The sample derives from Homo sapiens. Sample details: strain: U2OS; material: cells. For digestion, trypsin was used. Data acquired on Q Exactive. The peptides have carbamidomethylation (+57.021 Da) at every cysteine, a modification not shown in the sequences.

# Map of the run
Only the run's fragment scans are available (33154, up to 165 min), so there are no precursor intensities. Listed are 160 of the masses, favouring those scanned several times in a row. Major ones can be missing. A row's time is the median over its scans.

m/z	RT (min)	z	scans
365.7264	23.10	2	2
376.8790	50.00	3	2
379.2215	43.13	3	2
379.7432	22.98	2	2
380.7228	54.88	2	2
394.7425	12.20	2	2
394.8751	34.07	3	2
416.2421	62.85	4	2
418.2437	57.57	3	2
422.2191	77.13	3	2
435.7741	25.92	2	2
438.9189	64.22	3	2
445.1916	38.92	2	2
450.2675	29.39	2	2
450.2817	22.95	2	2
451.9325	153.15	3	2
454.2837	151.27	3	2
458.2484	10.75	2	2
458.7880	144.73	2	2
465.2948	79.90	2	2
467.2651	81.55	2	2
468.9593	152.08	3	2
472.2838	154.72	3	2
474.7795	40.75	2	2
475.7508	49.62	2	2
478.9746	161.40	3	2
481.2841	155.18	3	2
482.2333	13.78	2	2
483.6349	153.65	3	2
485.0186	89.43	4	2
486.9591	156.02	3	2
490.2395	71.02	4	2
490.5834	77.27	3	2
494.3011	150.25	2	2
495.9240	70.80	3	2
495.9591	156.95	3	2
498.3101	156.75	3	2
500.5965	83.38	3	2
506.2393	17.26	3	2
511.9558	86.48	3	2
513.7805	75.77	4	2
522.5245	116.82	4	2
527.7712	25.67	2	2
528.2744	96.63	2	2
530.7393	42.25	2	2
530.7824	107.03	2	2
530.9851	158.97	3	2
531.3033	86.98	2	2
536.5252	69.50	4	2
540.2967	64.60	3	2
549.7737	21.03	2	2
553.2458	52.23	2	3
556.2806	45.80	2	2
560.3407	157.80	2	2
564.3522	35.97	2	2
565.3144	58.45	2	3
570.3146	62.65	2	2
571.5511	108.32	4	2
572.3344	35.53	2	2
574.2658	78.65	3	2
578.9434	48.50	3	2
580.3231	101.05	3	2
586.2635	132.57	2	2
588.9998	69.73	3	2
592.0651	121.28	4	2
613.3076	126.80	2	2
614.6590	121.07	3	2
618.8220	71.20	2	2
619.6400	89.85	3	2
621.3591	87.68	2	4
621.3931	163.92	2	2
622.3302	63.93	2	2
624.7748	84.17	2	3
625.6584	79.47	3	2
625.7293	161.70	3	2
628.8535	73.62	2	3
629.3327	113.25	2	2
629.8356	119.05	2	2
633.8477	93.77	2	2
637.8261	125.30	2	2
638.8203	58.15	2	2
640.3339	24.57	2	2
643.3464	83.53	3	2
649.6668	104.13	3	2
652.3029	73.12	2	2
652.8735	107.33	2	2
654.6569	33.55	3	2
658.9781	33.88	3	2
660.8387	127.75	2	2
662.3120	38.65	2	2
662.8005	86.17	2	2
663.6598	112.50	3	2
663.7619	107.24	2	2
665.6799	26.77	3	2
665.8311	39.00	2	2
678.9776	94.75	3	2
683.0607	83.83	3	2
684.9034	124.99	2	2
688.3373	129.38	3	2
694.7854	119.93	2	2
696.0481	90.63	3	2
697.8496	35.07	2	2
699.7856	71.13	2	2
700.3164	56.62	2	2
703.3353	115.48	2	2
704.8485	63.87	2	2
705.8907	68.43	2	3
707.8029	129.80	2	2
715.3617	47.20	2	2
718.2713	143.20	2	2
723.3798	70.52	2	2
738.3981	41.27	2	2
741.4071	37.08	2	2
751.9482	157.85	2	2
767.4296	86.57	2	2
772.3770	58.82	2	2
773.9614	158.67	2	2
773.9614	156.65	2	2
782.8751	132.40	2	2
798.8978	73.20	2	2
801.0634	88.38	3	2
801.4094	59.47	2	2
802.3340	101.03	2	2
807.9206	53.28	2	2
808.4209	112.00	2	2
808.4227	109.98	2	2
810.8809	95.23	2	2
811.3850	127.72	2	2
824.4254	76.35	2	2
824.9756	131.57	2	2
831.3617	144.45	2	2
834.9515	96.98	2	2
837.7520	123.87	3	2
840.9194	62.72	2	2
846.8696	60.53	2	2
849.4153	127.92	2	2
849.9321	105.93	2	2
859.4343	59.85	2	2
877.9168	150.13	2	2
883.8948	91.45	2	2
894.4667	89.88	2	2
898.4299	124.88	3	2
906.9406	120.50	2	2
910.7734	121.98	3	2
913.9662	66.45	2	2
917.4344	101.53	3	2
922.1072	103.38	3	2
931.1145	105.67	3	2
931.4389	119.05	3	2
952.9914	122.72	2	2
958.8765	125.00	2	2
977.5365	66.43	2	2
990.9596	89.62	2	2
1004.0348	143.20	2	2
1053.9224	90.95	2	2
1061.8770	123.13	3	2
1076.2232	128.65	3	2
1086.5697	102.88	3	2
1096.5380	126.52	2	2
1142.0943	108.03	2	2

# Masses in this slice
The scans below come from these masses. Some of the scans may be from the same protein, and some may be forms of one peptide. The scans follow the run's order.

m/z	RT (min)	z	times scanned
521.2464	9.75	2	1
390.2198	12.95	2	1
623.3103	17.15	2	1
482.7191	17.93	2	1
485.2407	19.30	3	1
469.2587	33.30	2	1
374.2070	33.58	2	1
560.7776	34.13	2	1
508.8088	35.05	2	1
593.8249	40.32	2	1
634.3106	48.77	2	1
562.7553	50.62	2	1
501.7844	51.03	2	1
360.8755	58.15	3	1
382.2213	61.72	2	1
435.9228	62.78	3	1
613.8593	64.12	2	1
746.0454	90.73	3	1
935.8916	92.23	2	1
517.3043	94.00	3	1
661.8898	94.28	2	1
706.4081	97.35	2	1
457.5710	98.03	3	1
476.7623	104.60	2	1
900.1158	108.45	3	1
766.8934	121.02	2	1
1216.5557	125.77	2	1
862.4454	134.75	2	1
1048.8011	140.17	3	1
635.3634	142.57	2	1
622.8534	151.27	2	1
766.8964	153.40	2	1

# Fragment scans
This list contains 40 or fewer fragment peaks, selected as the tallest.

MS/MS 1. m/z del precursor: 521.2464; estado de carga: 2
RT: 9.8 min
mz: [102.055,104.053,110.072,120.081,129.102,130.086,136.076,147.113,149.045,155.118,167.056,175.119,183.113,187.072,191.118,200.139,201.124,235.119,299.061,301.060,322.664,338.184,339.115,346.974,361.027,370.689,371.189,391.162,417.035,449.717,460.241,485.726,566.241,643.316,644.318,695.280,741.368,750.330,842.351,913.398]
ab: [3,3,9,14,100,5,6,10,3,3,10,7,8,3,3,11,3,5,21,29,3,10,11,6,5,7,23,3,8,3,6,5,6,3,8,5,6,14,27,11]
Peak identities: y1-H2O = 129.102, y6 = 842.351, imm. F = 120.081, y7 = 913.398, b2 = 200.139, y1 = 147.113, b2-NH3 = 183.113, b4-H2O = 460.241, y1-NH3 = 130.086, y5 = 695.280, imm. E = 102.055, imm. M = 104.053
Ranked matches:
1) KAFMECQK [0.98]

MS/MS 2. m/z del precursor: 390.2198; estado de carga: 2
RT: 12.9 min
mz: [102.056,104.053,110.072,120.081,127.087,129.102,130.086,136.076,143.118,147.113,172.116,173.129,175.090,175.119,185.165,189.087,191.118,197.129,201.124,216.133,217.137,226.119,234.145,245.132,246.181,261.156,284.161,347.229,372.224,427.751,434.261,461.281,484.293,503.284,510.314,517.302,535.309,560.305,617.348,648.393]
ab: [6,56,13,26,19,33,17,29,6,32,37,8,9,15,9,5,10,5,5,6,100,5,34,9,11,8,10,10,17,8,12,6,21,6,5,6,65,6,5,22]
Peak identities: a2 = 217.137, y5 = 535.309, imm. M = 104.053, y2 = 234.145, y1-H2O = 129.102, y1 = 147.113, y6 = 648.393, y1-NH3 = 130.086, y4 = 434.261, y3 = 347.229, b2 = 245.132, internal SL-CO = 173.129, y5-H2O = 517.302, y2-H2O = 216.133, internal TS = 189.087, internal SL = 201.124
Ranked matches:
1) MITSLSK [0.99]

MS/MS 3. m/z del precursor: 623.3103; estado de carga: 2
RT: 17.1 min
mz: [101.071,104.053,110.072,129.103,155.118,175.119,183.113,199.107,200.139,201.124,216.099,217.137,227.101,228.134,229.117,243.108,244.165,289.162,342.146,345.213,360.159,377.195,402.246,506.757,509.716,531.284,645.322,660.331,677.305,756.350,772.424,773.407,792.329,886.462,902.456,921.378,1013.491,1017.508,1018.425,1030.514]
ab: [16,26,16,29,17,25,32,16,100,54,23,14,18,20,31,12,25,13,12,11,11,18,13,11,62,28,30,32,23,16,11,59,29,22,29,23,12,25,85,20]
Peak identities: a2 = 201.124, b2 = 229.117, y6 = 645.322, y1-H2O = 129.103, y5 = 531.284, imm. M = 104.053, y2 = 244.165, y9 = 1017.508, y8 = 886.462, imm. Q = 101.071, y7-NH3 = 756.350, b3-H2O = 342.146, y3 = 345.213, b3 = 360.159
Ranked matches:
1) EVMLQNGETPK [0.99]
Likely interfering peptide: NIPEDNADMAR (2+, m/z 623.28): y1 = 175.119, b2 = 228.134, y3 = 377.195, y6 = 677.305, y7 = 792.329, y8 = 921.378, y9 = 1018.425

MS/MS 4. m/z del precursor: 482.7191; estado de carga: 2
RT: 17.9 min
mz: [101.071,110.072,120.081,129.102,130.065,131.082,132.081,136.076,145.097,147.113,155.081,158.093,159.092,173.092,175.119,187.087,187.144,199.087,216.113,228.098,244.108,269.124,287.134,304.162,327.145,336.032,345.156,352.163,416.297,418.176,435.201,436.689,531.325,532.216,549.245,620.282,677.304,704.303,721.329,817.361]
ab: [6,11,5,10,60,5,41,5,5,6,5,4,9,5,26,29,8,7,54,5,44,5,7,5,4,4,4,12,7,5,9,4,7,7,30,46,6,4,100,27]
Peak identities: y6 = 721.329, a2 = 216.113, y5 = 620.282, b2 = 244.108, y4 = 549.245, y1 = 175.119, y6-H2O++ = 352.163, imm. W = 159.092, y3 = 435.201, y4-NH3 = 532.216, y2-NH3 = 287.134, y2 = 304.162, internal TA-CO = 145.097, internal TA-H2O = 155.081, internal TA = 173.092, y3-NH3 = 418.176, b3 = 345.156, b3-H2O = 327.145, y6-NH3 = 704.303, y1-NH3 = 158.093
Ranked matches:
1) GWTANMER [0.99]

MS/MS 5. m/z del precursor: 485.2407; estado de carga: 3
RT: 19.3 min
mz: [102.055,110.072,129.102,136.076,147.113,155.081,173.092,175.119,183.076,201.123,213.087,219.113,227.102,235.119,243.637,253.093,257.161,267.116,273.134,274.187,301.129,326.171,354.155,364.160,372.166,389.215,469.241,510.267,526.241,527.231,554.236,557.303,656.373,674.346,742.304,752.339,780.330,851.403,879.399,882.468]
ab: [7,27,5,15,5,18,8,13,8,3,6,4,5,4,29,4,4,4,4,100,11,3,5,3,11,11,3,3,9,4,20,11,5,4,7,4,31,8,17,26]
Peak identities: y2 = 274.187, b7-H2O = 780.330, y4++ = 243.637, imm. H = 110.072, y8 = 882.468, b5-H2O = 554.236, b8-H2O = 879.399, imm. Y = 136.076, y1 = 175.119, internal AYH = 372.166, internal YH = 301.129, y3 = 389.215, y5 = 557.303, b2-H2O = 183.076, a2 = 173.092, a1 = 102.055, internal PD = 213.087, y6 = 656.373, internal PE = 227.102, internal HP = 235.119, y2-NH3 = 257.161, internal YH-CO = 273.134, y9++ = 510.267, internal PEV = 326.171, internal HPE = 364.160, y4-NH3 = 469.241
Ranked matches:
1) EAAYHPEVAPDVR [0.99]

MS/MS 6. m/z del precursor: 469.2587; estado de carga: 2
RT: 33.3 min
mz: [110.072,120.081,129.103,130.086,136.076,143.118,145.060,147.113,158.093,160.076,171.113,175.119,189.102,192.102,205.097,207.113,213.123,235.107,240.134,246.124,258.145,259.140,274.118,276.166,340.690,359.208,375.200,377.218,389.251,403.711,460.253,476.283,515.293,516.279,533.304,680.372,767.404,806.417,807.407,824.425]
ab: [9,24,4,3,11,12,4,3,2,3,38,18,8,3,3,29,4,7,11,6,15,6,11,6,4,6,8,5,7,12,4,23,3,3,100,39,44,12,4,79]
Peak identities: y5 = 533.304, y8 = 824.425, y7 = 767.404, y6 = 680.372, b2 = 171.113, internal SF-CO = 207.113, imm. F = 120.081, y4 = 476.283, y1 = 175.119, b3 = 258.145, a2 = 143.118, y8-H2O++ = 403.711, y8-H2O = 806.417, b3-H2O = 240.134, y7-H2O++ = 375.200, internal SF = 235.107, y3 = 389.251, y2-NH3 = 259.140, y2 = 276.166, internal GS = 145.060, p-H2O++ = 460.253, y6++ = 340.690, y5-H2O = 515.293, y5-NH3 = 516.279, internal FG = 205.097, y1-NH3 = 158.093
Ranked matches:
1) LGSFGSITR [0.99]

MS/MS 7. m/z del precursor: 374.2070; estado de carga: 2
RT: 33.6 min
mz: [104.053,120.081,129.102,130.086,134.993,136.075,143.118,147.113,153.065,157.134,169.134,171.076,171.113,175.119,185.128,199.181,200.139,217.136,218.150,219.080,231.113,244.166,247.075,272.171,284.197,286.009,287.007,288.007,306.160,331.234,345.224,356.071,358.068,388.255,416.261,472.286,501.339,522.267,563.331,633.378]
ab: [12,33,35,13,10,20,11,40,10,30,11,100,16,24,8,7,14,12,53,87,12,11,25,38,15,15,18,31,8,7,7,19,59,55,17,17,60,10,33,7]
Peak identities: a2 = 219.080, y5 = 501.339, y4 = 388.255, y2 = 218.150, y1 = 147.113, y1-H2O = 129.102, b2 = 247.075, internal IGI = 284.197, y2-H2O = 200.139, y1-NH3 = 130.086, imm. M = 104.053, y3 = 331.234
Ranked matches:
1) DMIGIAK [0.99]

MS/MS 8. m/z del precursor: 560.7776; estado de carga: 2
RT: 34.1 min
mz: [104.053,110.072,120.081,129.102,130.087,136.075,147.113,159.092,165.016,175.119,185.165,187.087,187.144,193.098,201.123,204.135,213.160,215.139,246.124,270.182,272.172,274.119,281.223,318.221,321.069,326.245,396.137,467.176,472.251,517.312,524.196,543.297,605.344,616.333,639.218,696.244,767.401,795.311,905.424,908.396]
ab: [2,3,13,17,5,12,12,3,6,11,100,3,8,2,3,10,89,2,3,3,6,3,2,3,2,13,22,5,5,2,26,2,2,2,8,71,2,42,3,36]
Peak identities: none
Ranked matches: not identified

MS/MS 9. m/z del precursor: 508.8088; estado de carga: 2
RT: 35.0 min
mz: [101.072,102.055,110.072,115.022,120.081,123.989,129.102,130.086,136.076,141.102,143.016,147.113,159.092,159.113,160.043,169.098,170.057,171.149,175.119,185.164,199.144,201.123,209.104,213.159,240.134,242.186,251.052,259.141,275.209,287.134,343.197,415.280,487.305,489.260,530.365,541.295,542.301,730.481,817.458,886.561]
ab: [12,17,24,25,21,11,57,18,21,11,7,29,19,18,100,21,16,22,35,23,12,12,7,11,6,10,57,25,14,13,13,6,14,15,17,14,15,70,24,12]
Peak identities: y7 = 730.481, y1-H2O = 129.102, y1 = 147.113, a3 = 259.141, y1-NH3 = 130.086, y5 = 530.365, b2-H2O = 170.057, y2 = 275.209, b3 = 287.134, internal SLAA = 343.197, y8++ = 415.280
Ranked matches:
1) (carb)-SGVSLAALKK [0.85]

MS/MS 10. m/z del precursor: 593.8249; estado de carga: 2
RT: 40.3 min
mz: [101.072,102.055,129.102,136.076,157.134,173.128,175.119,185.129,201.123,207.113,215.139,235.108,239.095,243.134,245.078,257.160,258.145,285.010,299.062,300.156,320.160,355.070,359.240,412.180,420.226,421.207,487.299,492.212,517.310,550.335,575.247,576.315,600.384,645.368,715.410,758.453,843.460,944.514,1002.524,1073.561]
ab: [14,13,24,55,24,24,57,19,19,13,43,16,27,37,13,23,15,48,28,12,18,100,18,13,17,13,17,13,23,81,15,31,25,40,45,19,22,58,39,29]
Peak identities: y8 = 944.514, y1 = 175.119, y6 = 715.410, a2 = 215.139, b2 = 243.134, y9 = 1073.561, y5 = 600.384, y7 = 843.460, y3 = 359.240, y4 = 487.299, imm. Q = 101.072, imm. E = 102.055
Ranked matches:
1) IETQDIQALR [0.99]

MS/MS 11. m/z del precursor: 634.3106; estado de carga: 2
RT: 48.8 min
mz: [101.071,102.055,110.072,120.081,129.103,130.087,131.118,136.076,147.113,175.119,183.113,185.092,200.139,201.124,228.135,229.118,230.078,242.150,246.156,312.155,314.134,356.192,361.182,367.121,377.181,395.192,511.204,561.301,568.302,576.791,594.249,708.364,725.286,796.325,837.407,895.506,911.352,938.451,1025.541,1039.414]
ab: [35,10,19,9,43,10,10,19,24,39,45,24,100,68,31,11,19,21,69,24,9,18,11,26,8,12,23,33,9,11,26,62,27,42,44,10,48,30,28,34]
Peak identities: y2 = 246.156, a2 = 201.124, y6 = 708.364, y7 = 837.407, y1 = 175.119, y5 = 561.301, y8 = 938.451, b3-H2O = 312.155, y3 = 361.182, b2 = 229.118, a1 = 102.055, imm. F = 120.081
Ranked matches:
1) EVTTEFTVDAR [0.99]

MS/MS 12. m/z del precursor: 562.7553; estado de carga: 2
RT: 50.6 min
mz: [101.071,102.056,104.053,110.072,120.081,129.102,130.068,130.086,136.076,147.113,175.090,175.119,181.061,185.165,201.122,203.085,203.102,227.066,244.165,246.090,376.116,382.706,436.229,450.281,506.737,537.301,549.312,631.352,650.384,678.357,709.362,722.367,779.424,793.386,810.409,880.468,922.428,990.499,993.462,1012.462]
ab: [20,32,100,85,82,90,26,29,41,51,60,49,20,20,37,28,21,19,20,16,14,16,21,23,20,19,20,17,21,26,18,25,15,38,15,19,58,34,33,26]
Peak identities: imm. M = 104.053, imm. F = 120.081, a2 = 175.090, y7 = 922.428, y1 = 175.119, y6 = 793.386, y8 = 993.462, imm. E = 102.056, b2 = 203.085, y5 = 678.357, y3 = 436.229, y4 = 549.312
Ranked matches:
1) MAEDELFNR [0.99]

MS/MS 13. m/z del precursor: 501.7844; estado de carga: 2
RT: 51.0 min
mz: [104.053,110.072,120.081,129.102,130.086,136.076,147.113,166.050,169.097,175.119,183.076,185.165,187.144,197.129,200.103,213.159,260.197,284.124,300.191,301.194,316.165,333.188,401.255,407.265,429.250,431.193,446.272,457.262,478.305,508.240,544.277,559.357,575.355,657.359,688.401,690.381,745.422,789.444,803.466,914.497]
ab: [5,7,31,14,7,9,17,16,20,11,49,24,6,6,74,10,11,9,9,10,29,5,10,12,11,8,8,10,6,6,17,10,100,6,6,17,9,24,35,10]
Peak identities: y5 = 575.355, b2 = 200.103, b2-NH3 = 183.076, y7 = 803.466, imm. F = 120.081, internal PAF = 316.165, internal PA = 169.097, y6 = 690.381, y1 = 147.113, y1-H2O = 129.102, y3 = 407.265, internal PAFI = 429.250, y2 = 260.197, y8-H2O++ = 457.262, y8-NH3 = 914.497, internal DPA = 284.124, internal DPAF = 431.193, y1-NH3 = 130.086, b5-NH3 = 508.240, y4 = 478.305
Ranked matches:
1) AQLDPAFIK [0.99]

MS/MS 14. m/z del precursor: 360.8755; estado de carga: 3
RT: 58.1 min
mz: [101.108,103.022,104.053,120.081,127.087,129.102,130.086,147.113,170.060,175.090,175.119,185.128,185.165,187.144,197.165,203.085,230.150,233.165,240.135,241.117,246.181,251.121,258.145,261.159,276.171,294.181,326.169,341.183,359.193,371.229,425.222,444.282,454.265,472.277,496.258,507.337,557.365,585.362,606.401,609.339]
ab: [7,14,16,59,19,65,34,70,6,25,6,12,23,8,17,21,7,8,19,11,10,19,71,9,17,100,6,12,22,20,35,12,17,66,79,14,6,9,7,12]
Peak identities: y2 = 294.181, y4 = 496.258, b2 = 258.145, y1 = 147.113, b4 = 472.277, y1-H2O = 129.102, imm. F = 120.081, y3 = 425.222, y1-NH3 = 130.086, internal AM-CO = 175.090, b3 = 359.193, internal AM = 203.085, b2-H2O = 240.135, b4-H2O = 454.265, y2-H2O = 276.171, imm. M = 104.053, a4 = 444.282, b3-H2O = 341.183, internal LA = 185.128, y5 = 609.339, b2-NH3 = 241.117, b5 = 585.362, a2 = 230.150, a1 = 101.108, a5 = 557.365
Ranked matches:
1) KETLLAMFK [0.99]

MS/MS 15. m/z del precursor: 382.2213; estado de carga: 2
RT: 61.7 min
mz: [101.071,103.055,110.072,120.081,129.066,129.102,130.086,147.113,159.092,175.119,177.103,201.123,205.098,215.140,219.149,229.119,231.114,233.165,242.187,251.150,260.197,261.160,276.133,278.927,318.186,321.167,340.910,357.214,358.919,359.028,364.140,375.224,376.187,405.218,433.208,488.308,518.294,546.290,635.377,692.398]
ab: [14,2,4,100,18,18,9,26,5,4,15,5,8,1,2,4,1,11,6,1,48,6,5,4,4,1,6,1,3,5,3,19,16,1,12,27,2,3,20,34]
Peak identities: imm. F = 120.081, y2 = 260.197, y6 = 692.398, y4 = 488.308, y1 = 147.113, y5 = 635.377, y3 = 375.224, b2 = 129.066, y1-H2O = 129.102, internal FLD = 376.187, internal GF-CO = 177.103, a2 = 101.071, internal GFLD = 433.208, internal FL-CO = 233.165, y1-NH3 = 130.086, internal GF = 205.098, internal FL = 261.160, y2-H2O = 242.187, b3 = 276.133, internal LD-CO = 201.123, internal LD = 229.119, y3-H2O = 357.214
Ranked matches:
1) AGFLDLK [0.99]

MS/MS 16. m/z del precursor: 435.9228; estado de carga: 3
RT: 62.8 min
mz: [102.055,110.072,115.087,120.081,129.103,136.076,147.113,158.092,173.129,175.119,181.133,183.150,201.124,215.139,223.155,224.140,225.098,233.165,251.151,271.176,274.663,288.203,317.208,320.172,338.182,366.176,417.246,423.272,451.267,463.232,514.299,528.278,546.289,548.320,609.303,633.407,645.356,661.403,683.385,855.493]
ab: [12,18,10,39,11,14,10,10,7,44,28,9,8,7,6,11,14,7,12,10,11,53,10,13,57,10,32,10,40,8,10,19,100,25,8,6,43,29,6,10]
Peak identities: y4 = 546.289, b3 = 338.182, y2 = 288.203, y1 = 175.119, y5 = 645.356, b4 = 451.267, y3 = 417.246, b6 = 661.403, b5 = 548.320, y4-H2O = 528.278, imm. H = 110.072, internal SH = 225.098, b3-H2O = 320.172, internal HL = 251.151, imm. E = 102.055, b5++ = 274.663, y1-NH3 = 158.092, y7 = 855.493, y2-NH3 = 271.176, a4 = 423.272, b2 = 201.124, a2 = 173.129, internal HL-CO = 223.155, a6 = 633.407
Ranked matches:
1) ISHLPLVEELR [0.99]

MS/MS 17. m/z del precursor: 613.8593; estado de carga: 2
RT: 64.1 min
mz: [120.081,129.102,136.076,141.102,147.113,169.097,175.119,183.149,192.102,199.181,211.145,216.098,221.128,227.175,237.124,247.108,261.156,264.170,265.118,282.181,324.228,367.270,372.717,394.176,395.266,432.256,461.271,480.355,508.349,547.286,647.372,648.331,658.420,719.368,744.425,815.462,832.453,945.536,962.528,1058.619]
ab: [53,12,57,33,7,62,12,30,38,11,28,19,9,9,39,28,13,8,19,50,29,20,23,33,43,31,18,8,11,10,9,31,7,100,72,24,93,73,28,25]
Peak identities: y7 = 719.368, y8 = 832.453, y9 = 945.536, b2 = 169.097, b3 = 282.181, b4 = 395.266, a2 = 141.102, y6 = 648.331, y4 = 432.256, internal PI-CO = 183.149, internal PIL = 324.228, internal PI = 211.145, y10 = 1058.619, a4 = 367.270, y1 = 175.119, internal IL-CO = 199.181, b5 = 508.349, y5 = 547.286, internal IL = 227.175, a5 = 480.355, b3-H2O = 264.170
Ranked matches:
1) APILIATDVASR [0.99]
Likely interfering peptide: YTFAPSVSLNK (2+, m/z 613.82): y1 = 147.113, y2 = 261.156, b2 = 265.118, y4 = 461.271, y6 = 647.372, y7 = 744.425, y8 = 815.462, y9 = 962.528

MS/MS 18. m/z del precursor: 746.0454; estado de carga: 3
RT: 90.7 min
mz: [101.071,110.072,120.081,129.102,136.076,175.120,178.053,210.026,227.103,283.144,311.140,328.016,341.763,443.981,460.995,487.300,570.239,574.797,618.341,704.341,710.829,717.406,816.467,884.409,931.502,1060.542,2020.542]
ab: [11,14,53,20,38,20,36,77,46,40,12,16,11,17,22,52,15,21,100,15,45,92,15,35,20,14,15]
Peak identities: y5 = 618.341, y6 = 717.406, imm. F = 120.081, y4 = 487.300, internal PE = 227.103, b11++ = 710.829, a2 = 283.144, imm. Y = 136.076, y8 = 931.502, y1 = 175.120, b5 = 704.341, internal PEVED = 570.239, y7 = 816.467, imm. H = 110.072, y9 = 1060.542, b2 = 311.140, imm. Q = 101.071
Ranked matches:
1) FYQHKFPEVEDVVMVNVR [0.99]

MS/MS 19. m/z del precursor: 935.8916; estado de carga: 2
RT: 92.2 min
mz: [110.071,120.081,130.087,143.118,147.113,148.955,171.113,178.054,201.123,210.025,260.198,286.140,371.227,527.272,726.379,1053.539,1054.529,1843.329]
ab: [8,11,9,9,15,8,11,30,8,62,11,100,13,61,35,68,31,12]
Peak identities: none
Ranked matches: unidentified

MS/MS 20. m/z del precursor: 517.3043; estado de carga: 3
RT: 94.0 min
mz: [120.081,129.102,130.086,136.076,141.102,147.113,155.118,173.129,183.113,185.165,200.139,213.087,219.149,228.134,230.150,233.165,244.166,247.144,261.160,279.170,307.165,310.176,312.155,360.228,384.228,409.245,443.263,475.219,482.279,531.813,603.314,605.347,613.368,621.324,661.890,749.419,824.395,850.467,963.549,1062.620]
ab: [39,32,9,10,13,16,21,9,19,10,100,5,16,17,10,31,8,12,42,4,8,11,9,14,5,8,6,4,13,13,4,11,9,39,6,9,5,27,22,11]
Peak identities: a2 = 200.139, internal LF = 261.160, imm. F = 120.081, y5 = 621.324, y1-H2O = 129.102, internal LF-CO = 233.165, y7 = 850.467, y8 = 963.549, b2 = 228.134, internal FV-CO = 219.149, y1 = 147.113, internal LFV = 360.228, y8++ = 482.279, y9++ = 531.813, internal FV = 247.144, y9 = 1062.620, y2 = 310.176, y10++ = 605.347, imm. Y = 136.076, internal TK = 230.150, y6 = 749.419, internal PDV = 312.155, y1-NH3 = 130.086, y3 = 409.245, y11++ = 661.890, internal PD = 213.087, y5-H2O = 603.314, internal PDVY = 475.219
Ranked matches:
1) NILFVITKPDVYK [0.99]

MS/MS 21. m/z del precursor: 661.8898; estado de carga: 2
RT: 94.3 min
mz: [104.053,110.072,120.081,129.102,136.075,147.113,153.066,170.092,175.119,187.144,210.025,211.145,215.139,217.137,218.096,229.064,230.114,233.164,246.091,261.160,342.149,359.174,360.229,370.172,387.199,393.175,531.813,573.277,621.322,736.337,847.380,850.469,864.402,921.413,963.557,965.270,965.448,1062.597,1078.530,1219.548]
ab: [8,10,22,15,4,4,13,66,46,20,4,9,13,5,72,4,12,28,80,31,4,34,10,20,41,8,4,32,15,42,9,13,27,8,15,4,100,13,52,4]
Relative to scan 20, the neutral mass is about 227.13 Da lighter. The peaks in common include that scan's y1, y5, y7, y8 and y9++.
Peak identities: b2 = 261.160, a2 = 233.164, imm. F = 120.081, y8 = 963.557, y5 = 621.322, y1-H2O = 129.102, y7 = 850.469, b3 = 360.229, y1 = 147.113, imm. Y = 136.075, y9++ = 531.813
Ranked matches:
1) LFVITKPDVYK [0.80]

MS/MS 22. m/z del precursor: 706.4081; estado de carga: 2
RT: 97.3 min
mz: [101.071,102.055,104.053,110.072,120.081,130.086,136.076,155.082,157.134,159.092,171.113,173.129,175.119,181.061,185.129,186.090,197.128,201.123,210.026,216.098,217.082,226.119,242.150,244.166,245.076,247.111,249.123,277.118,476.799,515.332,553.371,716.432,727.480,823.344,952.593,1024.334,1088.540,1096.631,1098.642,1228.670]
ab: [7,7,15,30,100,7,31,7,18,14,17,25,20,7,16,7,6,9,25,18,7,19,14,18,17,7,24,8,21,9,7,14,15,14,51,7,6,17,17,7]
Peak identities: y9 = 952.593, y9++ = 476.799, y1 = 175.119, a2 = 157.134, y11 = 1096.631, b2 = 185.129, imm. M = 104.053, y7 = 727.480, internal VAA = 242.150, y5 = 515.332, imm. Q = 101.071
Ranked matches:
1) ALMGSPQLVAAVVR [0.90]

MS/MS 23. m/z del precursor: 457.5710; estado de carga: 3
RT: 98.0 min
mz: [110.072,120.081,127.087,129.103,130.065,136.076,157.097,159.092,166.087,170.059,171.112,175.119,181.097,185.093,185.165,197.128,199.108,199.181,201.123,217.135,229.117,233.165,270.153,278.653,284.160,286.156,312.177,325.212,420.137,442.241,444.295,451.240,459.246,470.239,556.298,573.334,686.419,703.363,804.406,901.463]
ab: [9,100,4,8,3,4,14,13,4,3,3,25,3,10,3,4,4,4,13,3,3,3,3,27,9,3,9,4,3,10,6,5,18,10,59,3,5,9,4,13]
Peak identities: imm. F = 120.081, y4 = 556.298, y4++ = 278.653, y1 = 175.119, y3 = 459.246, a2 = 157.097, y7 = 901.463, imm. W = 159.092, b2 = 185.093, b4 = 470.239, a4 = 442.241, y2 = 312.177, b3 = 284.160, y5 = 703.363, imm. H = 110.072, y7++ = 451.240, y6 = 804.406, internal PT = 199.108, internal PV = 197.128, internal PT-H2O = 181.097, internal PT-CO = 171.112, internal VW = 286.156
Ranked matches:
1) SPVWPTFPFHR [0.99]

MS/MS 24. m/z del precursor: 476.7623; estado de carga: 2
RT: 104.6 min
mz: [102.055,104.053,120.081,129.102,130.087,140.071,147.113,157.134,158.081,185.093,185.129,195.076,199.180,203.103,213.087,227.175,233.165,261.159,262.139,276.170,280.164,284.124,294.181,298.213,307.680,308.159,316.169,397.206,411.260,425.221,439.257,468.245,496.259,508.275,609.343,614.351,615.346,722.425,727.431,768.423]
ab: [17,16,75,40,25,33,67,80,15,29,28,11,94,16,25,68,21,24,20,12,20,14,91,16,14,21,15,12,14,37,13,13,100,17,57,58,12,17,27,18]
Compared with scan 14, this peptide measures about 128.09 Da lighter. Shared peaks include scan 14's y1, y2, y3, y4 and y5.
Peak identities: y4 = 496.259, internal LL-CO = 199.180, y2 = 294.181, internal LA-CO = 157.134, imm. F = 120.081, internal LL = 227.175, y1 = 147.113, y5 = 609.343, y1-H2O = 129.102, y3 = 425.221, internal LA = 185.129, y1-NH3 = 130.087, b2-H2O = 213.087, a1 = 102.055, y6 = 722.425, internal LLA = 298.213, a2 = 203.103, imm. M = 104.053, internal LAM = 316.169, b4-H2O = 439.257, p-NH3++ = 468.245, y2-H2O = 276.170
Ranked matches:
1) ETLLAMFK [0.99]

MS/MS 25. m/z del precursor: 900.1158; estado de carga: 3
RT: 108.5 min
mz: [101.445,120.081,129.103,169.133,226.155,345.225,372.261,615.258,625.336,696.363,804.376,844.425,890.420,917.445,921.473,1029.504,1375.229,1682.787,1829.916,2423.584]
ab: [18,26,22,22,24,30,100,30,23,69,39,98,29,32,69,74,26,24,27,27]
Peak identities: y3 = 372.261, b9 = 921.473, b6 = 696.363, y7 = 804.376, y8 = 917.445, imm. F = 120.081, internal PK = 226.155, b5 = 625.336, y1-H2O = 129.103
Ranked matches:
1) ERIPEAPAGPPSDFGLFLSDDDPKK [0.90]

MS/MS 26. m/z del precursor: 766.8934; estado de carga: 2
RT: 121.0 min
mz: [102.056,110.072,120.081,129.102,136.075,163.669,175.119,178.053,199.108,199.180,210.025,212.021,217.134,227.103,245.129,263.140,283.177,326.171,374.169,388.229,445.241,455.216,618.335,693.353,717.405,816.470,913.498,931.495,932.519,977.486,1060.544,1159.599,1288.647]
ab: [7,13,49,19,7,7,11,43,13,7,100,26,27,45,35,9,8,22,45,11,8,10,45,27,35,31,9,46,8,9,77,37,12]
Against scan 18, the neutral mass is about 703.34 Da lighter. Recurring here: scan 18's y1, y5, y6, y7, y8 and y9.
Peak identities: y9 = 1060.544, imm. F = 120.081, y8 = 931.495, internal PE = 227.103, b3 = 374.169, y5 = 618.335, y10 = 1159.599, b2 = 245.129, y6 = 717.405, y7 = 816.470, a2 = 217.134, y12++ = 693.353, internal PEV = 326.171, internal PE-CO = 199.108, y11 = 1288.647, y3 = 388.229, y1 = 175.119, y8-H2O = 913.498, imm. E = 102.056
Ranked matches:
1) FPEVEDVVMVNVR [0.99]

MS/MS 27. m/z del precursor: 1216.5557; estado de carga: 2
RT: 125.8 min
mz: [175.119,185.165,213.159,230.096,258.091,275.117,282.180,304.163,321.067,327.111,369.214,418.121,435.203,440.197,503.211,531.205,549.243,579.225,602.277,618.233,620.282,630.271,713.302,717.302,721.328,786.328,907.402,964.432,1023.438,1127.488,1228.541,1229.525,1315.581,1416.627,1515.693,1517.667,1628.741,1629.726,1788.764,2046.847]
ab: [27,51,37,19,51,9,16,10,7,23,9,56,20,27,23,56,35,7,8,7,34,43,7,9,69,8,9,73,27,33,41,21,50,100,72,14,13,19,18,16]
Compared with scan 4, the neutral mass is about 1467.67 Da heavier. Shared peaks include that scan's y1, y2, y3, y4, y5 and y6.
Peak identities: y12 = 1416.627, y8 = 964.432, y13 = 1515.693, y6 = 721.328, internal PCCI = 531.205, internal PCC = 418.121, a2 = 185.165, internal PC = 258.091, y11 = 1315.581, internal PCCIV = 630.271, y10 = 1228.541, b2 = 213.159, y4 = 549.243, y5 = 620.282, y9 = 1127.488, y17++ = 1023.438, y1 = 175.119, y3 = 435.203, internal PC-CO = 230.096, b3-H2O = 282.180, y2 = 304.163, y7 = 907.402, b4-H2O = 369.214, b7-H2O = 786.328, y5-H2O = 602.277, internal CC = 321.067
Ranked matches:
1) LVSSPCCIVTSTYGWTANMER [0.99]

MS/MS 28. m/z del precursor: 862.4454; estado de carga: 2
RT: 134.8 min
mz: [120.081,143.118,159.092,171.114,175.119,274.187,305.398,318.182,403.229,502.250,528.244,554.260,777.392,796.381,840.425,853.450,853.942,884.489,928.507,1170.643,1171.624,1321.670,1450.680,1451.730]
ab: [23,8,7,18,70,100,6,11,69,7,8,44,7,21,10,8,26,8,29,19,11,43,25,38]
Peak identities: y2 = 274.187, y1 = 175.119, y3 = 403.229, b12 = 1321.670, imm. F = 120.081, internal VA = 171.114, b3 = 318.182, internal VA-CO = 143.118
Ranked matches:
1) FVANGIESSIRM(ox)EVR [0.90]

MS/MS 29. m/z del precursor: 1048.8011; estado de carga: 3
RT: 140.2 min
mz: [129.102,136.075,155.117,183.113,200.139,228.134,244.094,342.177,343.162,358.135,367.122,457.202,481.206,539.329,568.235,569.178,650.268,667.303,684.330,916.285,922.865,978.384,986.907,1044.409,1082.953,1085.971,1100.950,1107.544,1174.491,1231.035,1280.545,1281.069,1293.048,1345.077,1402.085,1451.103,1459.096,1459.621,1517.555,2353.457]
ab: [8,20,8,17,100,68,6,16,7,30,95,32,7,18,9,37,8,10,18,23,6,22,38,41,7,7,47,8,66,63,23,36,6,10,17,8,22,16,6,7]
Peak identities: a2 = 200.139, b2 = 228.134, y19++ = 1174.491, y20++ = 1231.035, y18++ = 1100.950, y17++ = 1044.409, y16++ = 986.907, b4 = 457.202, internal NDQ = 358.135, y16-NH3++ = 978.384, b6 = 684.330, b3 = 342.177, b6-NH3 = 667.303, b5-NH3 = 568.235, internal LND = 343.162, y15++ = 922.865
Ranked matches:
1) NLNDQVLFIDQGNRPLFEDM(diox)TDSDCR [0.35]

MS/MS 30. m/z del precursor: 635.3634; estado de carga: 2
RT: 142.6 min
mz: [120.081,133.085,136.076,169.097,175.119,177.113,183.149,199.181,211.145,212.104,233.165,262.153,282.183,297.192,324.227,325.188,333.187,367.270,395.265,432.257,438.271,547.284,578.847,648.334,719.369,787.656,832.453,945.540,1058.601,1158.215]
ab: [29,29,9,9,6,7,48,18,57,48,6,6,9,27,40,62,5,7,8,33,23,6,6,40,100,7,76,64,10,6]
Compared with scan 17, this peptide measures about 43.01 Da heavier. The peaks in common include scan 17's y1, y4, y5, y6, y7, y8 and y9. Moved by the same mass: scan 17's b2 to 212.104, b3 to 325.188, b4 to 438.271.
Peak identities: y7 = 719.369, y8 = 832.453, y9 = 945.540, b3 = 325.188, internal PI = 211.145, internal PI-CO = 183.149, b2 = 212.104, internal PIL = 324.227, y6 = 648.334, y4 = 432.257, a3 = 297.192, b4 = 438.271, y1 = 175.119, y5 = 547.284, y2 = 262.153, y3 = 333.187
Ranked matches:
1) (carb)-APILIATDVASR [0.85]

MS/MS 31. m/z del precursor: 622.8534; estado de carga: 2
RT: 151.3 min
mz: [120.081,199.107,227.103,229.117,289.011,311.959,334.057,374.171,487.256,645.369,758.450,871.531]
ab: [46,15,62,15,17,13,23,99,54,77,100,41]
Peak identities: y7 = 758.450, y6 = 645.369, b5 = 487.256, internal LD = 229.117
Ranked matches:
1) VTTQGLLDGRGK [0.60]

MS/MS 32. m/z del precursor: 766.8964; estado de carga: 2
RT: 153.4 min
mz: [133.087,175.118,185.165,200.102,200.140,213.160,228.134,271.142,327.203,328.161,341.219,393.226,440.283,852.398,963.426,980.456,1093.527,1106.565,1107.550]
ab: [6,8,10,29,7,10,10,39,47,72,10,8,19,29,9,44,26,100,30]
Peak identities: y9 = 1106.565, b4 = 328.161, internal VAGV = 327.203, b3 = 271.142, b2 = 200.102, internal VAG = 228.134, y1 = 175.118
Ranked matches:
1) (carb)-GVAGVPAEFSIWTR [0.40]

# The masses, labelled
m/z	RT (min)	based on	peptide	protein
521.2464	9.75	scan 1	KAFMECQK	GTF3C1
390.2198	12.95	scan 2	MITSLSK	MCM2
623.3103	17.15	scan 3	EVMLQNGETPK	CHD4
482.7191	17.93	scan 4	GWTANMER	HSP90AB1 (or a close relative)
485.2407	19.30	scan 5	EAAYHPEVAPDVR	TLN1
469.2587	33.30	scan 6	LGSFGSITR	FLNC
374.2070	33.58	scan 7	DMIGIAK	DDX42
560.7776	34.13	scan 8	unknown	-
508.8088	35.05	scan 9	(carb)-SGVSLAALKK	H1-2 (or a close relative)
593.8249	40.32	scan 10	IETQDIQALR	ME2
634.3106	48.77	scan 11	EVTTEFTVDAR	FLNC
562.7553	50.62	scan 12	MAEDELFNR	NUP107
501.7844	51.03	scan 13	AQLDPAFIK	MPST
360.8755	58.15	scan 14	KETLLAMFK	TARS1
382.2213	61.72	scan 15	AGFLDLK	TLN1
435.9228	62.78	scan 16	ISHLPLVEELR	MCM2
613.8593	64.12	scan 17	APILIATDVASR	DDX5 (or a close relative)
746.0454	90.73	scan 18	FYQHKFPEVEDVVMVNVR	EIF2S1
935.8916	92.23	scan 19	unknown	-
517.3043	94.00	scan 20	NILFVITKPDVYK	NACA (or a close relative)
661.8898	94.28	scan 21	LFVITKPDVYK (uncertain)	NACA (or a close relative), if the peptide is right
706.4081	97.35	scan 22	ALMGSPQLVAAVVR	JUP
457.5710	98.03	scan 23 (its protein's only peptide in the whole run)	SPVWPTFPFHR	CSDC2 (rests on one peptide)
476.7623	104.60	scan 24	ETLLAMFK	TARS1
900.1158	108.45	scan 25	ERIPEAPAGPPSDFGLFLSDDDPKK	TLN1
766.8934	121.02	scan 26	FPEVEDVVMVNVR	EIF2S1
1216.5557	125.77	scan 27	LVSSPCCIVTSTYGWTANMER	HSP90AB1
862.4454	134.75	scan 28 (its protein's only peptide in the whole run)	FVANGIESSIRM(ox)EVR	OBSCN (rests on one peptide)
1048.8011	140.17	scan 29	NLNDQVLFIDQGNRPLFEDM(diox)TDSDCR (only a guess)	IL18, if the peptide is right
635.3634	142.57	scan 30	(carb)-APILIATDVASR	DDX5 (or a close relative)
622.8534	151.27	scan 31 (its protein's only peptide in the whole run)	VTTQGLLDGRGK (uncertain)	CCR2, if the peptide is right (rests on one peptide)
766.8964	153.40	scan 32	(carb)-GVAGVPAEFSIWTR (only a guess)	FLNC, if the peptide is right

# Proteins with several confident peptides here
- Scans 2 and 16: 2 peptides of DNA replication licensing factor MCM2 (MCM2, P49736). These scans cover residues 285-295 and 463-469 of its 904 residues.
- Scans 4 and 27: 2 peptides of Heat shock protein HSP 90-beta (HSP90AB1, P08238). These scans cover residues 584-604 of its 724 residues. 1 of the peptides could also come from a close relative.
- Scans 5, 15 and 25: 3 peptides of Talin-1 (TLN1, Q9Y490). These scans cover residues 34-58, 257-263 and 2221-2233 of its 2541 residues.
- Scans 6 and 11: 2 peptides of Filamin-C (FLNC, Q14315). These scans cover residues 1268-1278 and 2231-2239 of its 2725 residues. Scan 32 may belong here too.
- Scans 14 and 24: 2 peptides of Threonine--tRNA ligase 1, cytoplasmic (TARS1, P26639). These scans cover residues 223-231 of its 723 residues.
- Scans 18 and 26: 2 peptides of Eukaryotic translation initiation factor 2 subunit 1 (EIF2S1, P05198). These scans cover residues 8-25 of its 315 residues.